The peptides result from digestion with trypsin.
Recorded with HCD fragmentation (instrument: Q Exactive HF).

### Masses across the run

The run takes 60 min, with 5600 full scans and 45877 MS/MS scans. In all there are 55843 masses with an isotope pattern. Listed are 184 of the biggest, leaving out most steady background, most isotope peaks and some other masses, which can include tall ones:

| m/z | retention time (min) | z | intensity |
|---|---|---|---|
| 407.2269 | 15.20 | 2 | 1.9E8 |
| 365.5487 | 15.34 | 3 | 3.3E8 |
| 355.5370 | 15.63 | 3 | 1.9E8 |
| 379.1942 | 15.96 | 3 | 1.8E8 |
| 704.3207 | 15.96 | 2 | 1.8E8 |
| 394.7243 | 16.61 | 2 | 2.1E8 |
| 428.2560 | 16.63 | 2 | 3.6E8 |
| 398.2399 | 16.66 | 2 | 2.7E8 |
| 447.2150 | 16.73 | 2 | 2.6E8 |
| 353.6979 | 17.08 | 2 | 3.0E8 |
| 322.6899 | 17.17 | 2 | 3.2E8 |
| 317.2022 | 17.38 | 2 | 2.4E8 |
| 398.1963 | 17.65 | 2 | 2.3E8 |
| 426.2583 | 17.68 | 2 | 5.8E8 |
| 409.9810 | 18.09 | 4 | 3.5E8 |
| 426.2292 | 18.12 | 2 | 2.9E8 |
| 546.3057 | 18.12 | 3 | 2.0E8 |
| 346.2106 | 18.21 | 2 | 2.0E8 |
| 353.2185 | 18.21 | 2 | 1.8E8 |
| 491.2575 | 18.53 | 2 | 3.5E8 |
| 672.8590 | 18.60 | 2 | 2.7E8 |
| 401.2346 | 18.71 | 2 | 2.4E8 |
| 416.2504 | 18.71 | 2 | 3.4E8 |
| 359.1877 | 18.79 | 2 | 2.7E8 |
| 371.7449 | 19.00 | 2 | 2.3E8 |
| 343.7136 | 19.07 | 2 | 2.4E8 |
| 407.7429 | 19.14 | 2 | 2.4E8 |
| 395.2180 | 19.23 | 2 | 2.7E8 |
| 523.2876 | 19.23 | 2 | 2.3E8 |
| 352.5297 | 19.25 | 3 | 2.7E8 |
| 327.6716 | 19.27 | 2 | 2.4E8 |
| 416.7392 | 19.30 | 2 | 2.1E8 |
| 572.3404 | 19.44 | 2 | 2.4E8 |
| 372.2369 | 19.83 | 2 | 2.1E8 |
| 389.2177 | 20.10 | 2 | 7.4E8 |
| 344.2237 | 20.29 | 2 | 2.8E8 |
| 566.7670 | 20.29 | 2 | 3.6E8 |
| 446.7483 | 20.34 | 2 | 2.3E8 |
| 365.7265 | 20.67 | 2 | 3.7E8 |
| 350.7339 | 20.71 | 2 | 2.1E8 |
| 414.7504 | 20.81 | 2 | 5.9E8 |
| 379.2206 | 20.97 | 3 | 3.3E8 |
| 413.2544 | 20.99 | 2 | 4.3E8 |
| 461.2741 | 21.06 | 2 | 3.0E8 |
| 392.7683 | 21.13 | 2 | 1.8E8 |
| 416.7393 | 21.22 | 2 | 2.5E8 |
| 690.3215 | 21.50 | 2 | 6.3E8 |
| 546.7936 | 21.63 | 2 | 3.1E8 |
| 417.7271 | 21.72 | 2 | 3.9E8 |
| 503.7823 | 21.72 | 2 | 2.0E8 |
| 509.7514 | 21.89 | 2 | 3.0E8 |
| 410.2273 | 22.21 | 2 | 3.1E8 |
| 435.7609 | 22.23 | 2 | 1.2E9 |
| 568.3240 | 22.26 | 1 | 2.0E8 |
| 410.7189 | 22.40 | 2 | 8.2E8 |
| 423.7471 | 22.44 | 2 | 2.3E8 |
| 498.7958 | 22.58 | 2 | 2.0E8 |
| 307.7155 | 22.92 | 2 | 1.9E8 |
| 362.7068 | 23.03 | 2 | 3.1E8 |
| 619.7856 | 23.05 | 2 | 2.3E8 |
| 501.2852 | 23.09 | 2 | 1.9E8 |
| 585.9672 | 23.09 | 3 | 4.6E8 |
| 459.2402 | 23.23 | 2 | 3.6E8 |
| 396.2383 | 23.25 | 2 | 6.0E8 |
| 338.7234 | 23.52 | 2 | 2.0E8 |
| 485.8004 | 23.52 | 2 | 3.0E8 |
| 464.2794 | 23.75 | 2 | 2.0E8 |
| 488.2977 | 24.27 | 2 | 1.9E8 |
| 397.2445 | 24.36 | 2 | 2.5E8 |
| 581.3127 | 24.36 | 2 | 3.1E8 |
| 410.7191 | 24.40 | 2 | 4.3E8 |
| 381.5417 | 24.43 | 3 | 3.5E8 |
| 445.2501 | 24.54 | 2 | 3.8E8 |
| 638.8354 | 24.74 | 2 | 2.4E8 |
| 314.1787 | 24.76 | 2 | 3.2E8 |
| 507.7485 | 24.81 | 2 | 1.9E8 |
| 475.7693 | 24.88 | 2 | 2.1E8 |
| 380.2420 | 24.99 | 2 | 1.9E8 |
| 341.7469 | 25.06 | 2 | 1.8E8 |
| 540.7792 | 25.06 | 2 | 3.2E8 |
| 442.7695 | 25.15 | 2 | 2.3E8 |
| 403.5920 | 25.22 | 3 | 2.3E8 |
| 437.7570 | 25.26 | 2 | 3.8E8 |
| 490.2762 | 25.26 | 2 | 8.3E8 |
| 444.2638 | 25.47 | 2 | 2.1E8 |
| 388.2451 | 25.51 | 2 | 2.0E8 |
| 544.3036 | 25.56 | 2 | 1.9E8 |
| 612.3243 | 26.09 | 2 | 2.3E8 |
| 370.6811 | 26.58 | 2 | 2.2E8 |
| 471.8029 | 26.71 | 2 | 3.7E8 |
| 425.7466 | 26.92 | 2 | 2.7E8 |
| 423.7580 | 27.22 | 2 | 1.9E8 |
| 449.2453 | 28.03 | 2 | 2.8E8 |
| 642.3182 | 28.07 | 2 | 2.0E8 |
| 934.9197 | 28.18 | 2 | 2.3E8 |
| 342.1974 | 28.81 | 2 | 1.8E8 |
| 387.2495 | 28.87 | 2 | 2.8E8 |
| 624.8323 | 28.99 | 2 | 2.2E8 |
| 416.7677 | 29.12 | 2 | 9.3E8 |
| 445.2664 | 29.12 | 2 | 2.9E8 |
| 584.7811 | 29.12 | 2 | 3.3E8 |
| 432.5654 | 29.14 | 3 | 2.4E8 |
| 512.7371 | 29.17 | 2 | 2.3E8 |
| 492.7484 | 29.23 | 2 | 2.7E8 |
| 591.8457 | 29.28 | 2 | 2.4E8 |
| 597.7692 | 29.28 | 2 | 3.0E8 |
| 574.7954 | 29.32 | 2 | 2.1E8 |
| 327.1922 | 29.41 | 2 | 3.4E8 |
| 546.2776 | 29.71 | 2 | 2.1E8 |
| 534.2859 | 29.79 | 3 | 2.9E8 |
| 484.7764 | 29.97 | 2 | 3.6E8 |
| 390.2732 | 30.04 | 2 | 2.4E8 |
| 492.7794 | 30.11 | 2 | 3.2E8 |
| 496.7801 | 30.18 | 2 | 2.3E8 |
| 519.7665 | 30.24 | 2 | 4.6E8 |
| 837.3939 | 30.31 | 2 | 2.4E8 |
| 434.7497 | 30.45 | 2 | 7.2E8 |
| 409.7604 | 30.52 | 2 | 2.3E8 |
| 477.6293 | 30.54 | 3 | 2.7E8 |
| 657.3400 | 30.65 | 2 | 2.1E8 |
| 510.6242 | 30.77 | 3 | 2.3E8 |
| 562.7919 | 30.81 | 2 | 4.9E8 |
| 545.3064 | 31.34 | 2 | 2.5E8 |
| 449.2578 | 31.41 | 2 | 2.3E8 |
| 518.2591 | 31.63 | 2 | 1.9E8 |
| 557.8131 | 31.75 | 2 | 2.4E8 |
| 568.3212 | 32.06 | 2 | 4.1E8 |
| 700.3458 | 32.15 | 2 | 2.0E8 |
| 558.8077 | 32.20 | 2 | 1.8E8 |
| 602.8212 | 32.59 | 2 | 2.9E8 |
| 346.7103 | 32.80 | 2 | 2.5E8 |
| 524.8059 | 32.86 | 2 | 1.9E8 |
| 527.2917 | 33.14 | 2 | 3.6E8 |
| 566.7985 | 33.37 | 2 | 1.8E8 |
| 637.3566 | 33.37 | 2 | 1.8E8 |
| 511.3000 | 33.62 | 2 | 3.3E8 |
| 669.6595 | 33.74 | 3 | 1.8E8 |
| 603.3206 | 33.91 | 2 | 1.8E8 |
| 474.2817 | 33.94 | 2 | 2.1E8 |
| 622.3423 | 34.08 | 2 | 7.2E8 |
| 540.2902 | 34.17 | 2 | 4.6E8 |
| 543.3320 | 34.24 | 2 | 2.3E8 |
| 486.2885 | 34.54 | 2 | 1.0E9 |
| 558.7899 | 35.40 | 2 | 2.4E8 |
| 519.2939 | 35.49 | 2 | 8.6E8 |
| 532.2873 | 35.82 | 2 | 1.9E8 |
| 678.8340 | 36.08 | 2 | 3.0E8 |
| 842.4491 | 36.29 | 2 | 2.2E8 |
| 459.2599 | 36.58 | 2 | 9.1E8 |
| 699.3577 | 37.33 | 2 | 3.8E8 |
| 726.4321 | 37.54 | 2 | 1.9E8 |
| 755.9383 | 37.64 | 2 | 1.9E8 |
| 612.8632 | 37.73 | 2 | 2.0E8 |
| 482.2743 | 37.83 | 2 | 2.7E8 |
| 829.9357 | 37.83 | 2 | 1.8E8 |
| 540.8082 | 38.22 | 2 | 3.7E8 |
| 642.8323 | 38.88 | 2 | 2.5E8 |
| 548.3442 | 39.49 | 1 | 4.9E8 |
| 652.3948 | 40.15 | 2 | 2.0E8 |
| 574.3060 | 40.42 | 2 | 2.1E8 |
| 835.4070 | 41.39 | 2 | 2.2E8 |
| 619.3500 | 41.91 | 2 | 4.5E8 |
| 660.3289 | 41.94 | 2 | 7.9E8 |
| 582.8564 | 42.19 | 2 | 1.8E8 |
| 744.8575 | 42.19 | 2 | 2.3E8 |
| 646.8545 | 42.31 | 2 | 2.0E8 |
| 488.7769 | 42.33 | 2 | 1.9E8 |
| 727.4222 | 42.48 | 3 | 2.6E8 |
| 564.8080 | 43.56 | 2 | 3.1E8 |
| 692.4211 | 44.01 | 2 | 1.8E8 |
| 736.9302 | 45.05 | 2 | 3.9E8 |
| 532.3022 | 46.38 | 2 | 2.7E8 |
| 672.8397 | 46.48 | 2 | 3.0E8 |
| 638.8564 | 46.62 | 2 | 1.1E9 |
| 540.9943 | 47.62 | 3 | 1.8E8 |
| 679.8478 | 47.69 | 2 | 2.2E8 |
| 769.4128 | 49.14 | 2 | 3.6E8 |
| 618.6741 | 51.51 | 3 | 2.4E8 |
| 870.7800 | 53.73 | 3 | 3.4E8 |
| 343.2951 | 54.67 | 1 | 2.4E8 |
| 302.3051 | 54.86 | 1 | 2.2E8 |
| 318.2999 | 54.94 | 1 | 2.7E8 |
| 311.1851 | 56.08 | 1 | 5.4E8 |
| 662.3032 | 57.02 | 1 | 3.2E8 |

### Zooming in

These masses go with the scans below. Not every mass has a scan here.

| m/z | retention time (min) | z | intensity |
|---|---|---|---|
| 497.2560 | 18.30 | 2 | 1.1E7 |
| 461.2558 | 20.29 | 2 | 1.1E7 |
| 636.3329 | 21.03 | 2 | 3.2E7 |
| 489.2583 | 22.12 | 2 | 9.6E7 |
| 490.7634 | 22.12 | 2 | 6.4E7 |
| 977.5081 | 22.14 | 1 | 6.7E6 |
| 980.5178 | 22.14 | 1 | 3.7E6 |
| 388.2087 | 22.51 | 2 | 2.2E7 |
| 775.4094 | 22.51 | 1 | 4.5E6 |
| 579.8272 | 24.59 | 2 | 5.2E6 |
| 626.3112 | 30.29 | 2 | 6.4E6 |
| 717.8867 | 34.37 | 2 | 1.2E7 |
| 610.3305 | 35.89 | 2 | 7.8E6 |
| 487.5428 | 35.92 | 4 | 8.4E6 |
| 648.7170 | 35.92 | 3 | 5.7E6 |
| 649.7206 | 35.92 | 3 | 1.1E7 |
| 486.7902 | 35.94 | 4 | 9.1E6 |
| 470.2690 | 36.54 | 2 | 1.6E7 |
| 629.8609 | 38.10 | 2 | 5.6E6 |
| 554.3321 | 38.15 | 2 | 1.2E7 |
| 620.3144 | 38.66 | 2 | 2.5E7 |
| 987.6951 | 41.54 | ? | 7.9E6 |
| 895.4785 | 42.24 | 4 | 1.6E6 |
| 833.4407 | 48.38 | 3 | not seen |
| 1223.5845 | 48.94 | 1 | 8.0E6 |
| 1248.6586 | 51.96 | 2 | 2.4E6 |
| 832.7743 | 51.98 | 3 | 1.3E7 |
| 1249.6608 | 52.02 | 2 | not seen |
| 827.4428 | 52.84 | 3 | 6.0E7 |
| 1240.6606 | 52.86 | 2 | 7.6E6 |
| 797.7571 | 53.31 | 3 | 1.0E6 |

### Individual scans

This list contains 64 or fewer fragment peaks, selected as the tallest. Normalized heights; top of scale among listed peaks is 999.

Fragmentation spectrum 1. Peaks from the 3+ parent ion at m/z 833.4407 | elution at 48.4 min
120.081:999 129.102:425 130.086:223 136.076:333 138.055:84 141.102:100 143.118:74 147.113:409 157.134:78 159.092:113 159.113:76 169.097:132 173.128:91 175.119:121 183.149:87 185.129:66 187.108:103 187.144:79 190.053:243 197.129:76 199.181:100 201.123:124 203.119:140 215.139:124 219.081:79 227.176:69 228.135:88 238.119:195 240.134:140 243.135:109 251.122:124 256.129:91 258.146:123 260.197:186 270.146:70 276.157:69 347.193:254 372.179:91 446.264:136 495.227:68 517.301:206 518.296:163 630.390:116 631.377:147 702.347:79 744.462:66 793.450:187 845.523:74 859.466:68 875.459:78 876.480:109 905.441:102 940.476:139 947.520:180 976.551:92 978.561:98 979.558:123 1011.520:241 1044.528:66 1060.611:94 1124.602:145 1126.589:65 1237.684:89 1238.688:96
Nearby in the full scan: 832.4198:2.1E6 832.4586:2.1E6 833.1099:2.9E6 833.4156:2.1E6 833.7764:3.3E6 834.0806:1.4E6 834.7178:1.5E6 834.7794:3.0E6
Suggested sequence: VSTSMTINAPASVLLAM[Oxidation]YIAVAEK as its M+2 isotope
Assignment confidence: 98%
Peaks accounted for: 129.102 = y1-H2O, 130.086 = y1-NH3, 136.076 = immonium Y, 147.113 = y1, 159.113 = a2, 169.097 = b2-H2O, 187.108 = b2, 238.119 = internal PAS-H2O, 240.134 = internal APA, 256.129 = internal PAS, 258.146 = y2-H2O, 270.146 = b3-H2O, 276.157 = y2, 347.193 = y3, 446.264 = y4, 495.227 = internal LAM[Oxidation]Y, 517.301 = y5, 630.390 = y6, 702.347 = b7-H2O, 793.450 = y7, 876.480 = y8-CH4SO, 905.441 = b9, 940.476 = y8, 947.520 = y9-CH4SO, 1011.520 = y9, 1060.611 = y10-CH4SO, 1124.602 = y10, 1237.684 = y11, 1238.688 = y11 13C

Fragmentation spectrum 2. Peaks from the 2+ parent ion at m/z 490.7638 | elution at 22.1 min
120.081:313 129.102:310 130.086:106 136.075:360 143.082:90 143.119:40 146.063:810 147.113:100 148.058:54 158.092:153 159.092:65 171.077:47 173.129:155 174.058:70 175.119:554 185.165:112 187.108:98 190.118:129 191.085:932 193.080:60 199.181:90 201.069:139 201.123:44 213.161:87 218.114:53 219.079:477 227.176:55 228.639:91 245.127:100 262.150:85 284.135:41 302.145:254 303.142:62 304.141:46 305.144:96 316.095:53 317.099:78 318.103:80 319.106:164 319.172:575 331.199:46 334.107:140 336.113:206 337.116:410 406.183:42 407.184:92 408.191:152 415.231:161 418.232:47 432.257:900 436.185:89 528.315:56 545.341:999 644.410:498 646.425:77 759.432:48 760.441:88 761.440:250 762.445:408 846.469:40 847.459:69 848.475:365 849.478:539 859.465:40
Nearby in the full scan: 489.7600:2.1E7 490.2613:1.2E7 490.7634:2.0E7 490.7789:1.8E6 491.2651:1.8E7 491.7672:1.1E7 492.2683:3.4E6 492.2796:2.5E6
Suggested sequence: MSDVIIGSR as its M+3 isotope
Assignment confidence: 99%
Peaks accounted for: 158.092 = y1-NH3, 175.119 = y1, 185.165 = internal VI-CO, 191.085 = a2, 199.181 = internal II-CO, 201.069 = b2-H2O, 213.161 = internal VI, 219.079 = b2, 227.176 = internal II, 245.127 = y2-NH3, 262.150 = y2, 302.145 = y3-NH3, 316.095 = b3-H2O, 319.172 = y3, 334.107 = b3, 415.231 = y4-NH3, 432.257 = y4, 528.315 = y5-NH3, 545.341 = y5, 644.410 = y6, 759.432 = y7, 760.441 = y7 13C, 761.440 = y7 13C2, 762.445 = y7 13C3, 846.469 = y8

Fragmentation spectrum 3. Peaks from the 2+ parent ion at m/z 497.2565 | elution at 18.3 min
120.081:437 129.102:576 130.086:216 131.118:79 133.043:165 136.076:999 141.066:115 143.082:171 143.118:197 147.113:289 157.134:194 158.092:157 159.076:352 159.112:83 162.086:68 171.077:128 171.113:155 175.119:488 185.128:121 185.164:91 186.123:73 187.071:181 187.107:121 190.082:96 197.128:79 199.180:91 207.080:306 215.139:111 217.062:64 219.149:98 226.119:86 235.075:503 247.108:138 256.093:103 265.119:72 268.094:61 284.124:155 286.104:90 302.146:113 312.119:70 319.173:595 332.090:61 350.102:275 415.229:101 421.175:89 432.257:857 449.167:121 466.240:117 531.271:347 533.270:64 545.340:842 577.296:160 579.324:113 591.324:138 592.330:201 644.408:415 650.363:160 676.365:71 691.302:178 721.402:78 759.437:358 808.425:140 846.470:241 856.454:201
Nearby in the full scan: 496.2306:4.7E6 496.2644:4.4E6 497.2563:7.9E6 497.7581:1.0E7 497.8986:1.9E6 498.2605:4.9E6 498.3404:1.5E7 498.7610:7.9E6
Suggested sequence: M[Oxidation]SDVIIGSR
Assignment confidence: 99%
Peaks accounted for: 143.118 = internal IG-CO, 158.092 = y1-NH3, 171.077 = b2-CH4SO, 171.113 = internal IG, 175.119 = y1, 207.080 = a2, 217.062 = b2-H2O, 235.075 = b2, 286.104 = b3-CH4SO, 302.146 = y3-NH3, 319.173 = y3, 332.090 = b3-H2O, 350.102 = b3, 415.229 = y4-NH3, 421.175 = a4, 432.257 = y4, 449.167 = b4, 545.340 = y5, 644.408 = y6, 759.437 = y7, 846.470 = y8

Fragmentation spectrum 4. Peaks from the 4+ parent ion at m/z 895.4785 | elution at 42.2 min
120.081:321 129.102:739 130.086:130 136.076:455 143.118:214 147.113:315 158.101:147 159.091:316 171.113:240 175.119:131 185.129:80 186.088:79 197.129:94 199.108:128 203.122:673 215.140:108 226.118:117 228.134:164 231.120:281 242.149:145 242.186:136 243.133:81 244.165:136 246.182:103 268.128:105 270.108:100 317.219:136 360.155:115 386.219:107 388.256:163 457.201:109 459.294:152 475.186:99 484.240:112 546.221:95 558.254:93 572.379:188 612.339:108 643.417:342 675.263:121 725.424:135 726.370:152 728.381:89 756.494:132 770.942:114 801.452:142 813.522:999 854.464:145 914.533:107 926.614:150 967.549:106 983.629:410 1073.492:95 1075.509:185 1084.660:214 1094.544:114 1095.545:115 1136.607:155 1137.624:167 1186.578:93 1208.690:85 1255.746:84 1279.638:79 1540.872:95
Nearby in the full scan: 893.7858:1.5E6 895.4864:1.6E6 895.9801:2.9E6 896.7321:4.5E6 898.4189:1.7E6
Suggested sequence: MVEDAERAGILKPGDTIIEPTSGNTGIGLALAAAVK
Assignment confidence: 90%
Peaks accounted for: 129.102 = y1-H2O, 130.086 = y1-NH3, 143.118 = internal GI-CO, 147.113 = y1, 171.113 = internal GI, 185.129 = internal LA, 197.129 = internal TI-H2O, 199.108 = internal PT, 203.122 = a2, 215.140 = internal TI, 228.134 = internal GIG, 231.120 = b2, 242.149 = internal AGI, 242.186 = internal LK, 243.133 = internal IE, 246.182 = y2, 270.108 = internal PGD, 317.219 = y3, 360.155 = b3, 388.256 = y4, 459.294 = y5, 475.186 = b4, 484.240 = internal PGDTI, 546.221 = b5, 558.254 = internal PTSGNT, 572.379 = y6, 643.417 = y7, 675.263 = b6, 756.494 = y8, 770.942 = y17^2, 813.522 = y9, 926.614 = y10, 983.629 = y11, 1255.746 = y14, 1540.872 = y17

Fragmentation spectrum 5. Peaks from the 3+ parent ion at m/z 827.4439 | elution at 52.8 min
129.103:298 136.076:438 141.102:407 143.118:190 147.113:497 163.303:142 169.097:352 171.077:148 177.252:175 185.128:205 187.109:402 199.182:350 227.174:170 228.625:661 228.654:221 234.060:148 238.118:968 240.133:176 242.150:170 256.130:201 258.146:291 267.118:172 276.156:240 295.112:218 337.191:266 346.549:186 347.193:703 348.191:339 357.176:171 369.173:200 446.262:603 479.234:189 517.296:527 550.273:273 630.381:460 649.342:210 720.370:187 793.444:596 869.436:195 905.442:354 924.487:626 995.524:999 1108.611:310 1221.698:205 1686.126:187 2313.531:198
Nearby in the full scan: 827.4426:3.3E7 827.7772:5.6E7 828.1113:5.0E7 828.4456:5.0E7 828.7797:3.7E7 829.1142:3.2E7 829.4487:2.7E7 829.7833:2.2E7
Suggested sequence: VSTSMTINAPASVLLAMYIAVAEK
Assignment confidence: 99%
Peaks accounted for: 129.103 = y1-H2O, 136.076 = immonium Y, 147.113 = y1, 169.097 = b2-H2O, 185.128 = internal LA, 187.109 = b2, 199.182 = internal LL-CO, 227.174 = internal LL, 238.118 = internal PAS-H2O, 240.133 = internal APA, 242.150 = internal AVA, 256.130 = internal PAS, 258.146 = y2-H2O, 267.118 = internal MY-CO, 276.156 = y2, 295.112 = internal MY, 347.193 = y3, 348.191 = internal YIA, 357.176 = b4-H2O, 446.262 = y4, 479.234 = internal LAMY, 517.296 = y5, 630.381 = y6, 720.370 = b7, 793.444 = y7, 905.442 = b9, 924.487 = y8, 995.524 = y9, 1108.611 = y10, 1221.698 = y11

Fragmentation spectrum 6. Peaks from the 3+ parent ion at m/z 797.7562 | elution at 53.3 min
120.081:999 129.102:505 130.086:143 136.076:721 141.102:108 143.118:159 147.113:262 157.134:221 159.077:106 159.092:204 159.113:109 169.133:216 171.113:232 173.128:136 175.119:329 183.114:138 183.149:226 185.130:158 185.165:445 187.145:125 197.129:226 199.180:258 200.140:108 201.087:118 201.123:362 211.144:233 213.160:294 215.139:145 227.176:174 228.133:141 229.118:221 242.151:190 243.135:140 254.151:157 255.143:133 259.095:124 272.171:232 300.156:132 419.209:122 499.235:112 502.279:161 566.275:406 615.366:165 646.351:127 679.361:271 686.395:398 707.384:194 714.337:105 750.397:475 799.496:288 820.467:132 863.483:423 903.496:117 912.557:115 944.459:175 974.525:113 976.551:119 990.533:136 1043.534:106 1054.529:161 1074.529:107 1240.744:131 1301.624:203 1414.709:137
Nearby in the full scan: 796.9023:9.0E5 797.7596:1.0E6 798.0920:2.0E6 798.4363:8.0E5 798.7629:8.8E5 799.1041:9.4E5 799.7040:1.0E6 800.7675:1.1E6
Suggested sequence: DLKSELSGNVEELILALFM[Oxidation]PR as its M+1 isotope
Assignment confidence: 90%
Peaks accounted for: 120.081 = immonium F, 175.119 = y1, 201.123 = a2, 229.118 = b2, 255.143 = y2-NH3, 272.171 = y2, 419.209 = y3, 502.279 = y4-CH4SO, 566.275 = y4, 679.361 = y5, 686.395 = y6-CH4SO, 750.397 = y6, 863.483 = y7, 944.459 = b9, 976.551 = y8, 1043.534 = b10, 1301.624 = b12, 1414.709 = b13

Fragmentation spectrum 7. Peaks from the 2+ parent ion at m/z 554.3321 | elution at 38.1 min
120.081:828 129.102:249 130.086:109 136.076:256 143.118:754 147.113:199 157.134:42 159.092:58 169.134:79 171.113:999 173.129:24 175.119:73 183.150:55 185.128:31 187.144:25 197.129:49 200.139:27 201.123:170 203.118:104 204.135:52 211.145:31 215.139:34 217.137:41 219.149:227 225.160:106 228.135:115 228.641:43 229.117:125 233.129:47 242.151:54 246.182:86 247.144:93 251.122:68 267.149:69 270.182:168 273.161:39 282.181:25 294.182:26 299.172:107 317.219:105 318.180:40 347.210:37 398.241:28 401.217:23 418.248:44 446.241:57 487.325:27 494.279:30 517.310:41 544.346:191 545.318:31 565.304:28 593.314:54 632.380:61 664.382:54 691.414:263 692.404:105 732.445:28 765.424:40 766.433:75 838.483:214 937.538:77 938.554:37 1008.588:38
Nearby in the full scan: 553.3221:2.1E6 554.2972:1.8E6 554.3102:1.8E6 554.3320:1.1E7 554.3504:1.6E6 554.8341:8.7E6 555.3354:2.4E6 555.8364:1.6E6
Suggested sequence: VAVFFGGLAVK
Assignment confidence: 99%
Peaks accounted for: 120.081 = immonium F, 129.102 = y1-H2O, 130.086 = y1-NH3, 143.118 = a2, 147.113 = y1, 157.134 = internal LA-CO, 171.113 = b2, 185.128 = internal LA, 219.149 = internal VF-CO, 228.135 = internal GGL, 242.151 = internal GLA, 246.182 = y2, 247.144 = internal VF, 270.182 = b3, 299.172 = internal GGLA, 317.219 = y3, 318.180 = internal AVF, 487.325 = y5, 544.346 = y6, 691.414 = y7, 838.483 = y8, 1008.588 = y10

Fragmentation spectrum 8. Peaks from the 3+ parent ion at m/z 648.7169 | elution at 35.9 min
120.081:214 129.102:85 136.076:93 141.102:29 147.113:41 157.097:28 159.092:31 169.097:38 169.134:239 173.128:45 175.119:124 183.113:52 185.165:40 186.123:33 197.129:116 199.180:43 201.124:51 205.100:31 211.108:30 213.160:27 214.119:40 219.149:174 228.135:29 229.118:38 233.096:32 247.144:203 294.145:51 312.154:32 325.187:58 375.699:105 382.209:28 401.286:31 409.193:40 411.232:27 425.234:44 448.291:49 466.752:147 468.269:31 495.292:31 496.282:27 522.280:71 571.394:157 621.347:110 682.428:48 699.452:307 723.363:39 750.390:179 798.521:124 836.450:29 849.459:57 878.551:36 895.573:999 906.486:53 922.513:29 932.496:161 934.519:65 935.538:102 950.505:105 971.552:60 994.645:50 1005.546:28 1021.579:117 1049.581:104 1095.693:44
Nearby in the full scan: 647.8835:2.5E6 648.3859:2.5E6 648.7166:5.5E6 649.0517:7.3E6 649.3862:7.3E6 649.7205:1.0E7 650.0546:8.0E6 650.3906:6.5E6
Suggested sequence: DRHIVEVTVPVQGILLR
Assignment confidence: 99%
Peaks accounted for: 169.134 = internal VP-CO, 173.128 = internal VT-CO, 175.119 = y1, 183.113 = internal VT-H2O, 185.165 = internal IV-CO, 197.129 = internal VP, 201.124 = internal VT, 205.100 = b3^2, 211.108 = internal VE-H2O, 213.160 = internal IV, 228.135 = internal VQ, 229.118 = internal VE, 325.187 = internal PVQ, 375.699 = b6^2, 382.209 = internal PVQG, 401.286 = y3, 409.193 = b3, 425.234 = b7^2, 448.291 = y8^2, 466.752 = b8-H2O^2, 495.292 = internal PVQGI, 522.280 = b4, 571.394 = y5, 621.347 = b5, 682.428 = y6-NH3, 699.452 = y6, 750.390 = b6, 798.521 = y7, 849.459 = b7, 878.551 = y8-NH3, 895.573 = y8, 922.513 = a8, 932.496 = b8-H2O, 950.505 = b8, 994.645 = y9, 1021.579 = a9, 1049.581 = b9, 1095.693 = y10

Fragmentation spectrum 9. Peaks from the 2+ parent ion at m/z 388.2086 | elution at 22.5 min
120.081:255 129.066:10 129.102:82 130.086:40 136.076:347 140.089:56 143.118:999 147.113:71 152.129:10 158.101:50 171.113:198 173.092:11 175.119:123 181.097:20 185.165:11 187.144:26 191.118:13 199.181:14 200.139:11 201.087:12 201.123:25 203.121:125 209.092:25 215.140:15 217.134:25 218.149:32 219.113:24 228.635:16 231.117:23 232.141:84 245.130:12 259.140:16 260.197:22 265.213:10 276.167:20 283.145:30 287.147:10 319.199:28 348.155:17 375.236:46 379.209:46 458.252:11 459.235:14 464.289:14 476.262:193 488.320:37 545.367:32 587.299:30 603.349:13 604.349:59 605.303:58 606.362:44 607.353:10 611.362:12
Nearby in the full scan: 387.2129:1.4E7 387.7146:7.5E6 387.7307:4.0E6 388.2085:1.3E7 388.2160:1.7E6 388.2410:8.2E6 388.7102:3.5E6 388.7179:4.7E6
Suggested sequence: GIEPFGR
Assignment confidence: 85%
Close rivals: other, 15%
Peaks accounted for: 120.081 = immonium F, 143.118 = a2, 171.113 = b2, 175.119 = y1, 217.134 = internal PF-CO, 232.141 = y2, 245.130 = internal PF, 379.209 = y3, 458.252 = y4-H2O, 459.235 = y4-NH3, 476.262 = y4, 587.299 = y5-H2O, 605.303 = y5

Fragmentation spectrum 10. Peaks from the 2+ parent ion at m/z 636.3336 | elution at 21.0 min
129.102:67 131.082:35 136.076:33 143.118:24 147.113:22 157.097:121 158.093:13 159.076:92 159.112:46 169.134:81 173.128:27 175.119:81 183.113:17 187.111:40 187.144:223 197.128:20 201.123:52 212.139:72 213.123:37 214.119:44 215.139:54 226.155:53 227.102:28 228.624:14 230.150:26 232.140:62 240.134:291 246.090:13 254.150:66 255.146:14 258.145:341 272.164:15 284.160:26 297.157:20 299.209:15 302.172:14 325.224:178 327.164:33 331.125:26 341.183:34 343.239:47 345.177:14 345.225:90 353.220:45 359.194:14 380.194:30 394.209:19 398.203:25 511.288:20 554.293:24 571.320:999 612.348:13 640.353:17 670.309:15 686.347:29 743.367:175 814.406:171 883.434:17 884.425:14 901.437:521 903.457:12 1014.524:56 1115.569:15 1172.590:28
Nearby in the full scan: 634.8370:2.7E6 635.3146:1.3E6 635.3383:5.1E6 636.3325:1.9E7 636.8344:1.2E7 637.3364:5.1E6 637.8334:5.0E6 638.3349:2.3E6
Suggested sequence: LGSLSNEPALDR
Assignment confidence: 90%
Peaks accounted for: 143.118 = a2, 158.093 = y1-NH3, 173.128 = internal SL-CO, 175.119 = y1, 183.113 = internal SL-H2O, 201.123 = internal SL, 227.102 = internal EP, 230.150 = a3, 240.134 = b3-H2O, 258.145 = b3, 331.125 = internal SNE, 345.177 = internal GSLS, 353.220 = b4-H2O, 554.293 = b6-H2O, 571.320 = y5, 814.406 = y7, 883.434 = y8-H2O, 901.437 = y8, 1014.524 = y9

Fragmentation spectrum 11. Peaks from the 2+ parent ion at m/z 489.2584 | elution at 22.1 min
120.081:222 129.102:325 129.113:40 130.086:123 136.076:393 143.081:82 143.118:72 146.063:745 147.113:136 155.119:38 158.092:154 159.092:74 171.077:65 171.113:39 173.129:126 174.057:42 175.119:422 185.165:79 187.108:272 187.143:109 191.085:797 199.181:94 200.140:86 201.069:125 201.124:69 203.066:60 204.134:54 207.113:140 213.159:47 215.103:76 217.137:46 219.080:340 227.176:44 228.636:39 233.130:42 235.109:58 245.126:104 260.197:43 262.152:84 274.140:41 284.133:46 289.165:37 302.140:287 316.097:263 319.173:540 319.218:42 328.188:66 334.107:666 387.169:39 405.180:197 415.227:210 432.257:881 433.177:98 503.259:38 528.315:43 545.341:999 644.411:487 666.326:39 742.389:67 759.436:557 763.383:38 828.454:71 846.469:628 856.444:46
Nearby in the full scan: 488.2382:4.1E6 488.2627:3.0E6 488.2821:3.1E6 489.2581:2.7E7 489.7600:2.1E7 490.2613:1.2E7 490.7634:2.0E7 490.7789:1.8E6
Against scan 3, this peptide measures about 16.00 Da lighter. Shared peaks include scan 3's y1, y3, y4, y5, y6, y7 and y8. Shifted by that mass: scan 3's b2 to 219.080, b3 to 334.107, b4 to 433.177.
Suggested sequence: MSDVIIGSR
Assignment confidence: 99%
Peaks accounted for: 129.113 = immonium R, 143.118 = internal IG-CO, 158.092 = y1-NH3, 171.113 = internal IG, 175.119 = y1, 185.165 = internal VI-CO, 187.108 = internal DV-CO, 191.085 = a2, 199.181 = internal II-CO, 201.069 = b2-H2O, 203.066 = internal SD, 213.159 = internal VI, 215.103 = internal DV, 219.080 = b2, 227.176 = internal II, 245.126 = y2-NH3, 262.152 = y2, 316.097 = b3-H2O, 319.173 = y3, 328.188 = internal DVI, 334.107 = b3, 405.180 = a4, 415.227 = y4-NH3, 432.257 = y4, 433.177 = b4, 528.315 = y5-NH3, 545.341 = y5, 644.411 = y6, 759.436 = y7, 828.454 = y8-H2O, 846.469 = y8

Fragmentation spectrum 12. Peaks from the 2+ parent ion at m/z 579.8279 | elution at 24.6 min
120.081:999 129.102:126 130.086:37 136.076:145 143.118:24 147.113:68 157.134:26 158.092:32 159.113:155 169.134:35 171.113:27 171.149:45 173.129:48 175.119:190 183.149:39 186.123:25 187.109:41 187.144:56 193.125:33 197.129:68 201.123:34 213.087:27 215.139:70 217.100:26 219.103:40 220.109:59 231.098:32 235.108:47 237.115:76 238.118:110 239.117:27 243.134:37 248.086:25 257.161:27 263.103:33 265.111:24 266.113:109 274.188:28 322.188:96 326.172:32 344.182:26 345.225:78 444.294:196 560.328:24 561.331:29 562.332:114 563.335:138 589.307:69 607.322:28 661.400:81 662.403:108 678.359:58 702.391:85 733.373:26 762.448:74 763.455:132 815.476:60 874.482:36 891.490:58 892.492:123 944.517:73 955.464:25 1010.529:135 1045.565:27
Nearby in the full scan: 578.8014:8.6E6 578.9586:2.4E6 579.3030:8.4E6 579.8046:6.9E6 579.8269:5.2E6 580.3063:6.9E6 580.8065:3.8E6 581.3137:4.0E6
Suggested sequence: LTELLNSNVR
Assignment confidence: 99%
Peaks accounted for: 158.092 = y1-NH3, 175.119 = y1, 187.144 = a2, 197.129 = b2-H2O, 215.139 = b2, 257.161 = y2-NH3, 274.188 = y2, 326.172 = b3-H2O, 344.182 = b3, 589.307 = y5, 702.391 = y6, 815.476 = y7, 944.517 = y8, 1045.565 = y9

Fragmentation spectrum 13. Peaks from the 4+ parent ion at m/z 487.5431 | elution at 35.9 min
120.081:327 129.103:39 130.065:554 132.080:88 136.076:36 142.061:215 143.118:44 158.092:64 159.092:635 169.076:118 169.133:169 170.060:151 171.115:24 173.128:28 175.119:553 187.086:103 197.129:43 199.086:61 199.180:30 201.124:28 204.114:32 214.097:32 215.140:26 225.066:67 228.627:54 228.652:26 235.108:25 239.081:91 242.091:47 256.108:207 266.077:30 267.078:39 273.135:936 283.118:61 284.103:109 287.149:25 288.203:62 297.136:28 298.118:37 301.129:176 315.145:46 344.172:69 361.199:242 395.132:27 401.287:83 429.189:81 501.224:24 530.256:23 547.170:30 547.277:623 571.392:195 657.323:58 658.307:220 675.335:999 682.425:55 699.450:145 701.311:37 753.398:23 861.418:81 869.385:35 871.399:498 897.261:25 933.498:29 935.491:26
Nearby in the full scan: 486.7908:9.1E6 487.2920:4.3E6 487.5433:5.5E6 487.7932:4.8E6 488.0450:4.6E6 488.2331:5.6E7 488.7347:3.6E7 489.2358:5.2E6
Suggested sequence: DRHIVEVTVPVQGILLR as its M+3 isotope
Assignment confidence: 70%
Close rivals: other, 30%
Peaks accounted for: 158.092 = y1-NH3, 175.119 = y1, 288.203 = y2, 401.287 = y3, 571.392 = y5, 682.425 = y6-NH3, 699.450 = y6

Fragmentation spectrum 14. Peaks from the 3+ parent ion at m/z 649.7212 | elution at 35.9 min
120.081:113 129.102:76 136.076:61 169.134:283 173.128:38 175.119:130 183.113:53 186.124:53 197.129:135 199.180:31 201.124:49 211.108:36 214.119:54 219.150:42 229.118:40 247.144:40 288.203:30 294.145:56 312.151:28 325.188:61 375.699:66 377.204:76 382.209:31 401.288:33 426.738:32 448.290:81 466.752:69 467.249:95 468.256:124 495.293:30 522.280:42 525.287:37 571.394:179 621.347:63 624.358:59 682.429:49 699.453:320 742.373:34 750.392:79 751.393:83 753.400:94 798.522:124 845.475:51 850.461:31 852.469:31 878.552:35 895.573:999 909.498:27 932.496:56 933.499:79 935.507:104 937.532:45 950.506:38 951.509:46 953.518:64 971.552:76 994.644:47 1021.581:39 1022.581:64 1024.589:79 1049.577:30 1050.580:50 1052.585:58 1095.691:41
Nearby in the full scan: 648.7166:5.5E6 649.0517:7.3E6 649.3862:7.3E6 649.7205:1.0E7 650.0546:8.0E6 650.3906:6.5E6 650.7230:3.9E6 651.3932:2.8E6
Suggested sequence: DRHIVEVTVPVQGILLR as its M+3 isotope
Assignment confidence: 99%
Peaks accounted for: 169.134 = internal VP-CO, 173.128 = internal VT-CO, 175.119 = y1, 183.113 = internal VT-H2O, 197.129 = internal VP, 201.124 = internal VT, 211.108 = internal VE-H2O, 229.118 = internal VE, 288.203 = y2, 325.188 = internal PVQ, 375.699 = b6^2, 382.209 = internal PVQG, 401.288 = y3, 448.290 = y8^2, 466.752 = b8-H2O^2, 467.249 = b8-NH3^2, 495.293 = internal PVQGI, 522.280 = b4, 525.287 = b9^2, 571.394 = y5, 621.347 = b5, 682.429 = y6-NH3, 699.453 = y6, 750.392 = b6, 751.393 = b6 13C, 798.522 = y7, 878.552 = y8-NH3, 895.573 = y8, 932.496 = b8-H2O, 933.499 = b8-H2O 13C, 950.506 = b8, 951.509 = b8 13C, 994.644 = y9, 1021.581 = a9, 1022.581 = a9 13C, 1049.577 = b9, 1050.580 = b9 13C, 1095.691 = y10

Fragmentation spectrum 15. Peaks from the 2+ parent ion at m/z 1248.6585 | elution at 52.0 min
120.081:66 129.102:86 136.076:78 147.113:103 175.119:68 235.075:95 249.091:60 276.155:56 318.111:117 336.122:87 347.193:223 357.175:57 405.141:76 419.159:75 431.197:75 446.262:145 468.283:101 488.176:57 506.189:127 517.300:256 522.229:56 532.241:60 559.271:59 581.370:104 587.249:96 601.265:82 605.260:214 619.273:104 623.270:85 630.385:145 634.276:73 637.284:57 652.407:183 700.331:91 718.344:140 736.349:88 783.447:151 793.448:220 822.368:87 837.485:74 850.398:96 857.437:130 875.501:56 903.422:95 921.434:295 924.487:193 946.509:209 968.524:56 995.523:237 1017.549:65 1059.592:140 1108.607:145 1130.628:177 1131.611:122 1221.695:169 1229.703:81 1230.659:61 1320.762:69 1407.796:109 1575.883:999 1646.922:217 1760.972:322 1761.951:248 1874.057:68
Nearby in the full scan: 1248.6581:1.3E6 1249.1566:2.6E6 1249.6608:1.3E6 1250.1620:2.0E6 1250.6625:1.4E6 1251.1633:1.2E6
Compared with scan 5, this peptide measures about 15.99 Da heavier. Recurring here: scan 5's y4, y5, y6, y7, y8, y9, y10 and y11. Shifted by that mass: that scan's b7 to 736.349, b9 to 921.434.
Suggested sequence: VSTSM[Oxidation]TINAPASVLLAMYIAVAEK
Assignment confidence: 99%
Peaks accounted for: 129.102 = y1-H2O, 136.076 = immonium Y, 147.113 = y1, 235.075 = internal SM[Oxidation], 249.091 = internal M[Oxidation]T, 276.155 = y2, 318.111 = internal TSM[Oxidation]-H2O, 336.122 = internal TSM[Oxidation], 347.193 = y3, 357.175 = b4-H2O, 446.262 = y4, 468.283 = internal PASVL, 517.300 = y5, 522.229 = b5, 559.271 = b6-CH4SO, 581.370 = internal PASVLL, 605.260 = b6-H2O, 623.270 = b6, 630.385 = y6, 718.344 = b7-H2O, 736.349 = b7, 793.448 = y7, 850.398 = b8, 857.437 = b9-CH4SO, 903.422 = b9-H2O, 921.434 = b9, 924.487 = y8, 995.523 = y9, 1108.607 = y10, 1221.695 = y11, 1320.762 = y12, 1407.796 = y13, 1575.883 = y15, 1646.922 = y16, 1760.972 = y17, 1874.057 = y18

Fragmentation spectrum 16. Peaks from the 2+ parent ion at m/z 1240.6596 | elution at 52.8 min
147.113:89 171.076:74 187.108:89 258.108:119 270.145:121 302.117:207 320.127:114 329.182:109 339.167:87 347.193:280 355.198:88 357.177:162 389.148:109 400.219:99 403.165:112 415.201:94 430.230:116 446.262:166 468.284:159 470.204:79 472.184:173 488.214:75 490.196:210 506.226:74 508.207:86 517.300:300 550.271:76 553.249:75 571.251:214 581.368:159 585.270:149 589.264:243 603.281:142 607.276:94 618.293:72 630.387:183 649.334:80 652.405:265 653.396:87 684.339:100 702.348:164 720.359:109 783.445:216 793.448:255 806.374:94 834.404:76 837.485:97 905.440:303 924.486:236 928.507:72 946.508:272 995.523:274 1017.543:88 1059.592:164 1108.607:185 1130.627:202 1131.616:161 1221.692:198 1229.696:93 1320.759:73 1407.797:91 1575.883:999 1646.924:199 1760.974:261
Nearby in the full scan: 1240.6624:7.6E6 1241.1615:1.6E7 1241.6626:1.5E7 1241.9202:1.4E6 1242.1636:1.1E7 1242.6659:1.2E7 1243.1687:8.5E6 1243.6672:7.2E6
Same neutral mass as scan 5, at another charge and at about the same time. The peaks in common include scan 5's y4, y5, y6, y7, y8, y9, y10 and y11.
Suggested sequence: VSTSMTINAPASVLLAMYIAVAEK
Assignment confidence: 99%
Peaks accounted for: 147.113 = y1, 187.108 = b2, 270.145 = b3-H2O, 302.117 = internal TSM-H2O, 320.127 = internal TSM, 329.182 = y3-H2O, 347.193 = y3, 355.198 = internal PASV, 357.177 = b4-H2O, 400.219 = internal TINA, 446.262 = y4, 468.284 = internal PASVL, 488.214 = b5-H2O, 506.226 = b5, 517.300 = y5, 581.368 = internal PASVLL, 589.264 = b6-H2O, 607.276 = b6, 630.387 = y6, 702.348 = b7-H2O, 720.359 = b7, 793.448 = y7, 834.404 = b8, 905.440 = b9, 924.486 = y8, 995.523 = y9, 1108.607 = y10, 1221.692 = y11, 1320.759 = y12, 1407.797 = y13, 1575.883 = y15, 1646.924 = y16, 1760.974 = y17

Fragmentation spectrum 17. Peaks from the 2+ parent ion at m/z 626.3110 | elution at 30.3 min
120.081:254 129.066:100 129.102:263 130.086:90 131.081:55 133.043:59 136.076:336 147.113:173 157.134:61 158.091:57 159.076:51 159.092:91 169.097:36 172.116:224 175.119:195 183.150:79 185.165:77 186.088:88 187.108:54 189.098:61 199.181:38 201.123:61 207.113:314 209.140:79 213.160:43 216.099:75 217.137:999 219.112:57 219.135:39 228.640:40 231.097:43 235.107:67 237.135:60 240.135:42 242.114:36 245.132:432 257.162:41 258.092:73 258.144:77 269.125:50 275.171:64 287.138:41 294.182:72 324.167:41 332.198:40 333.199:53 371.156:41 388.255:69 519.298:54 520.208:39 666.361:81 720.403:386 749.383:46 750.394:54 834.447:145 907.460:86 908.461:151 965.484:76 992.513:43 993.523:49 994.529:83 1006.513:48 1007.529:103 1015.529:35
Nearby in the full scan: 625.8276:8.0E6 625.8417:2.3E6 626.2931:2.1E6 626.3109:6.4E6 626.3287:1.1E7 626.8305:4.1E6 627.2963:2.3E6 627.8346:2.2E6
Suggested sequence: GAGTMNPSTFLR
Assignment confidence: 99%
Peaks accounted for: 120.081 = immonium F, 129.066 = b2, 158.091 = a3, 175.119 = y1, 186.088 = b3, 269.125 = b4-H2O, 287.138 = b4, 519.298 = y4-NH3, 720.403 = y6, 834.447 = y7, 965.484 = y8

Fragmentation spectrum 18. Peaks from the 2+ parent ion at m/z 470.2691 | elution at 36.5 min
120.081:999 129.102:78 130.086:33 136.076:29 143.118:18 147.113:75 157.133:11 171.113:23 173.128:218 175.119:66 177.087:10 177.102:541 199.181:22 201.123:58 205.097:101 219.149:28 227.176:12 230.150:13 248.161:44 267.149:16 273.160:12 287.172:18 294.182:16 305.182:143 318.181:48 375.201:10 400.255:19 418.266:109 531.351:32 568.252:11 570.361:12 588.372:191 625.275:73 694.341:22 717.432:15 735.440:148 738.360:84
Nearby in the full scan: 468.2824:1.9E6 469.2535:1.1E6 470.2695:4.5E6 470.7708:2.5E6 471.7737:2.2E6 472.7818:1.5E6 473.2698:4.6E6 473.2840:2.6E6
Suggested sequence: GFFGIIGTK
Assignment confidence: 99%
Peaks accounted for: 120.081 = immonium F, 129.102 = y1-H2O, 130.086 = y1-NH3, 143.118 = internal GI-CO, 147.113 = y1, 171.113 = internal GI, 177.102 = a2, 199.181 = internal II-CO, 201.123 = y4-NH3^2, 205.097 = b2, 227.176 = internal II, 230.150 = y2-H2O, 248.161 = y2, 287.172 = y3-H2O, 305.182 = y3, 318.181 = internal FGI, 400.255 = y4-H2O, 418.266 = y4, 531.351 = y5, 570.361 = y6-H2O, 588.372 = y6, 717.432 = y7-H2O, 735.440 = y7

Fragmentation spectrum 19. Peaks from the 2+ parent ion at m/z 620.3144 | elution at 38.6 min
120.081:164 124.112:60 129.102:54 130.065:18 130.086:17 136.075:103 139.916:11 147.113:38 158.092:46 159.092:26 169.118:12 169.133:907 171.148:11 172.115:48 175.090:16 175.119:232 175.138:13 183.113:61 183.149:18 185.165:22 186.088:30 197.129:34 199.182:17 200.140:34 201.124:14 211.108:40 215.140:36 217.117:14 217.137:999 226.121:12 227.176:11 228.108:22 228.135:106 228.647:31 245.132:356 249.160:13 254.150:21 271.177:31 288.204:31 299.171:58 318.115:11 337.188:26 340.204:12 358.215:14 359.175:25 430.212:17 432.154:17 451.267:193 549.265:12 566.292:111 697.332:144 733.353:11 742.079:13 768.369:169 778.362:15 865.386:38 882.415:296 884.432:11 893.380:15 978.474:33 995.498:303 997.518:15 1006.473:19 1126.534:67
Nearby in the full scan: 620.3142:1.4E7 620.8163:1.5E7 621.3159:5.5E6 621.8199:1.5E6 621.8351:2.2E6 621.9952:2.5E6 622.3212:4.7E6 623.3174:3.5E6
Suggested sequence: LMLNAMDYLR
Assignment confidence: 99%
Peaks accounted for: 136.075 = immonium Y, 158.092 = y1-NH3, 175.119 = y1, 186.088 = internal NA, 200.140 = internal LN-CO, 217.137 = a2, 228.135 = internal LN, 245.132 = b2, 271.177 = y2-NH3, 288.204 = y2, 299.171 = internal LNA, 340.204 = b3-H2O, 358.215 = b3, 359.175 = internal MLN, 430.212 = internal MLNA, 432.154 = internal NAMD, 451.267 = y3, 549.265 = y4-NH3, 566.292 = y4, 697.332 = y5, 768.369 = y6, 865.386 = y7-NH3, 882.415 = y7, 978.474 = y8-NH3, 995.498 = y8, 1126.534 = y9

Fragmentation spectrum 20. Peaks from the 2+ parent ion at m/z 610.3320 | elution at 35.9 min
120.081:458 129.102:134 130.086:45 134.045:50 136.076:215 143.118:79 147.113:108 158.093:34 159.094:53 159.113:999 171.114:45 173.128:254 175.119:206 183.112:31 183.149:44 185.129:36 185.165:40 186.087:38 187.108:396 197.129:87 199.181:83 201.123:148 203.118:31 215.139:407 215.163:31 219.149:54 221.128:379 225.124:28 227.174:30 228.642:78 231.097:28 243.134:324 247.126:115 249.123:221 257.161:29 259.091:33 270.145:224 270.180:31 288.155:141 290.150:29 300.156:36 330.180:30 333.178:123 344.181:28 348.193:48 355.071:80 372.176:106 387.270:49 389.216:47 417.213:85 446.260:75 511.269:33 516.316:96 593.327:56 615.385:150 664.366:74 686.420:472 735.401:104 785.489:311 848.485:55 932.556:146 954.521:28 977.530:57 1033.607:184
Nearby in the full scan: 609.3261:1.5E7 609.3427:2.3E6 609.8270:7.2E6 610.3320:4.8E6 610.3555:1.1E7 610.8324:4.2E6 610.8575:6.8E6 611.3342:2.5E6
Suggested sequence: LEELAAFIGEK
Assignment confidence: 99%
Peaks accounted for: 120.081 = immonium F, 129.102 = y1-H2O, 130.086 = y1-NH3, 147.113 = y1, 215.139 = a2, 225.124 = b2-H2O, 243.134 = b2, 290.150 = internal AAF, 300.156 = internal IGE, 333.178 = y3, 344.181 = a3, 372.176 = b3, 389.216 = internal AFIG, 446.260 = y4, 593.327 = y5, 664.366 = y6, 735.401 = y7, 848.485 = y8, 977.530 = y9

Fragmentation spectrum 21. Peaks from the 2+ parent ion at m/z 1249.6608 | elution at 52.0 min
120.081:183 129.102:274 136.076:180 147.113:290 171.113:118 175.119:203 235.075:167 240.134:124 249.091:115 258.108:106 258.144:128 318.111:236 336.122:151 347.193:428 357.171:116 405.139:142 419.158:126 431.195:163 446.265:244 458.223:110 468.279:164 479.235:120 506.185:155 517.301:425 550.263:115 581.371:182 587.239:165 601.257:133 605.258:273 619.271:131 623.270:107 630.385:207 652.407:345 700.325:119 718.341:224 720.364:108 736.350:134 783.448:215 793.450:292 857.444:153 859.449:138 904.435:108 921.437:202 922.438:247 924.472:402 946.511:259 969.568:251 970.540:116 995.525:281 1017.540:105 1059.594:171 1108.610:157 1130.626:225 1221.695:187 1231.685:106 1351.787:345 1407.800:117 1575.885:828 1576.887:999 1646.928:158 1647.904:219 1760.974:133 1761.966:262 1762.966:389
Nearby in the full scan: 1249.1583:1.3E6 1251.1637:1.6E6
Suggested sequence: VSTSM[Oxidation]TINAPASVLLAMYIAVAEK as its M+2 isotope
Assignment confidence: 99%
Peaks accounted for: 129.102 = y1-H2O, 136.076 = immonium Y, 147.113 = y1, 171.113 = internal AV, 235.075 = internal SM[Oxidation], 240.134 = internal APA, 249.091 = internal M[Oxidation]T, 258.144 = y2-H2O, 318.111 = internal TSM[Oxidation]-H2O, 336.122 = internal TSM[Oxidation], 347.193 = y3, 357.171 = b4-H2O, 446.265 = y4, 458.223 = b5-CH4SO, 468.279 = internal PASVL, 479.235 = internal LAMY, 517.301 = y5, 581.371 = internal PASVLL, 605.258 = b6-H2O, 623.270 = b6, 630.385 = y6, 718.341 = b7-H2O, 736.350 = b7, 793.450 = y7, 857.444 = b9-CH4SO, 921.437 = b9, 922.438 = b9 13C, 924.472 = y8, 995.525 = y9, 1108.610 = y10, 1221.695 = y11, 1407.800 = y13, 1575.885 = y15, 1576.887 = y15 13C, 1646.928 = y16, 1760.974 = y17, 1761.966 = y17 13C, 1762.966 = y17 13C2

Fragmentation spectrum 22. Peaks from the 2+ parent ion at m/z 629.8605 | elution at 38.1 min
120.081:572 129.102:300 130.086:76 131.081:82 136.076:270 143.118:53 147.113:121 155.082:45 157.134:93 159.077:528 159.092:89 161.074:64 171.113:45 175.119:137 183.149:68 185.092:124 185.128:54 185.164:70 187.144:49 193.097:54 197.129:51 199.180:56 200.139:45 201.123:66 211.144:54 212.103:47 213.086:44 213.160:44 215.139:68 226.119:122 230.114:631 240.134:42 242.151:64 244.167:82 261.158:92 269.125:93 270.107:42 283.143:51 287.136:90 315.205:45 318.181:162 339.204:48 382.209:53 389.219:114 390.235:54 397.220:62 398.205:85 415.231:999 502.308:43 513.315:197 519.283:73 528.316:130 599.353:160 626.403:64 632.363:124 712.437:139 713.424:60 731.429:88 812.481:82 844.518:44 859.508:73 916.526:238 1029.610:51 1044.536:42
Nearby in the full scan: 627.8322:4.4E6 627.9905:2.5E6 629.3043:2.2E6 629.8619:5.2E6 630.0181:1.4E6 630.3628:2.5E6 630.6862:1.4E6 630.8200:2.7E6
Suggested sequence: TGALGFLALPGNK
Assignment confidence: 99%
Peaks accounted for: 120.081 = immonium F, 129.102 = y1-H2O, 130.086 = y1-NH3, 131.081 = a2, 143.118 = internal LG-CO, 147.113 = y1, 155.082 = internal PG, 157.134 = internal AL-CO, 159.077 = b2, 171.113 = internal LG, 183.149 = internal LP-CO, 185.128 = internal AL, 211.144 = internal LP, 212.103 = b3-H2O, 230.114 = b3, 242.151 = internal GAL, 261.158 = y2, 269.125 = internal PGN, 318.181 = y3, 339.204 = internal ALPG, 382.209 = b5-H2O, 389.219 = internal ALGF, 397.220 = y4-H2O, 398.205 = y4-NH3, 415.231 = y4, 528.316 = y5, 599.353 = y6, 712.437 = y7, 859.508 = y8, 916.526 = y9, 1029.610 = y10

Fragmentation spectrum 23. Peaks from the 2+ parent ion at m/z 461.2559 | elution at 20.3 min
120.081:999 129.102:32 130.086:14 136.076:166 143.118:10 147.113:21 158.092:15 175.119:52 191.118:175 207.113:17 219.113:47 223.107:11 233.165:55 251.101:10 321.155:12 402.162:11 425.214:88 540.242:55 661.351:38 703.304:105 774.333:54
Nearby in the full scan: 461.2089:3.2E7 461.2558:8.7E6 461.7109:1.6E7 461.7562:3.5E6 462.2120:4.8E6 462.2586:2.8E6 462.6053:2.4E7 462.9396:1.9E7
Suggested sequence: FLSEQGIK
Assignment confidence: 50%
Close rivals: other, 50%
Peaks accounted for: 120.081 = immonium F, 129.102 = y1-H2O, 130.086 = y1-NH3, 147.113 = y1, 233.165 = a2, 402.162 = internal SEQG, 661.351 = y6

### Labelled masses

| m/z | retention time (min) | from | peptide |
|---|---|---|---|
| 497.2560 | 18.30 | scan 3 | M[Oxidation]SDVIIGSR |
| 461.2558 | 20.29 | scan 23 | FLSEQGIK (uncertain) |
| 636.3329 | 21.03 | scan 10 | LGSLSNEPALDR |
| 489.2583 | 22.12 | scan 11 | MSDVIIGSR |
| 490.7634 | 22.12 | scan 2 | MSDVIIGSR as its M+3 isotope |
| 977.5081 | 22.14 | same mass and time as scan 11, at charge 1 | MSDVIIGSR |
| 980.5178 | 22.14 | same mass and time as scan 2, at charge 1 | MSDVIIGSR as its M+3 isotope |
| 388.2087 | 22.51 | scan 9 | GIEPFGR |
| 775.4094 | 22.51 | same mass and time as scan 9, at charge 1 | GIEPFGR |
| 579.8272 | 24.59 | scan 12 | LTELLNSNVR |
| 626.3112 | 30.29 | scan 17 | GAGTMNPSTFLR |
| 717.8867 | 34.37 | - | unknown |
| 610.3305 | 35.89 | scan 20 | LEELAAFIGEK |
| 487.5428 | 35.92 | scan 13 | DRHIVEVTVPVQGILLR as its M+3 isotope (uncertain) |
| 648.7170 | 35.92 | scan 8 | DRHIVEVTVPVQGILLR |
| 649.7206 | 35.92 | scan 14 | DRHIVEVTVPVQGILLR as its M+3 isotope |
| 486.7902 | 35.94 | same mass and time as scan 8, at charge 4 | DRHIVEVTVPVQGILLR |
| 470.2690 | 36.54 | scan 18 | GFFGIIGTK |
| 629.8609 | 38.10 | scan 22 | TGALGFLALPGNK |
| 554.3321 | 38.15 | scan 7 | VAVFFGGLAVK |
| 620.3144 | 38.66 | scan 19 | LMLNAMDYLR |
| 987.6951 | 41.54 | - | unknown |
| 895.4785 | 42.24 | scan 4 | MVEDAERAGILKPGDTIIEPTSGNTGIGLALAAAVK |
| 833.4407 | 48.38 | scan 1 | VSTSMTINAPASVLLAM[Oxidation]YIAVAEK as its M+2 isotope |
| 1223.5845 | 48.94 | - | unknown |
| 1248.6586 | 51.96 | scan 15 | VSTSM[Oxidation]TINAPASVLLAMYIAVAEK |
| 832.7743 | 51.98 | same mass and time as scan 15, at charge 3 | VSTSM[Oxidation]TINAPASVLLAMYIAVAEK |
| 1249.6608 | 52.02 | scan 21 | VSTSM[Oxidation]TINAPASVLLAMYIAVAEK as its M+2 isotope |
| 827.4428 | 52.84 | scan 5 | VSTSMTINAPASVLLAMYIAVAEK |
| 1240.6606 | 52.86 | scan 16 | VSTSMTINAPASVLLAMYIAVAEK |
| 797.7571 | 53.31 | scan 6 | DLKSELSGNVEELILALFM[Oxidation]PR as its M+1 isotope |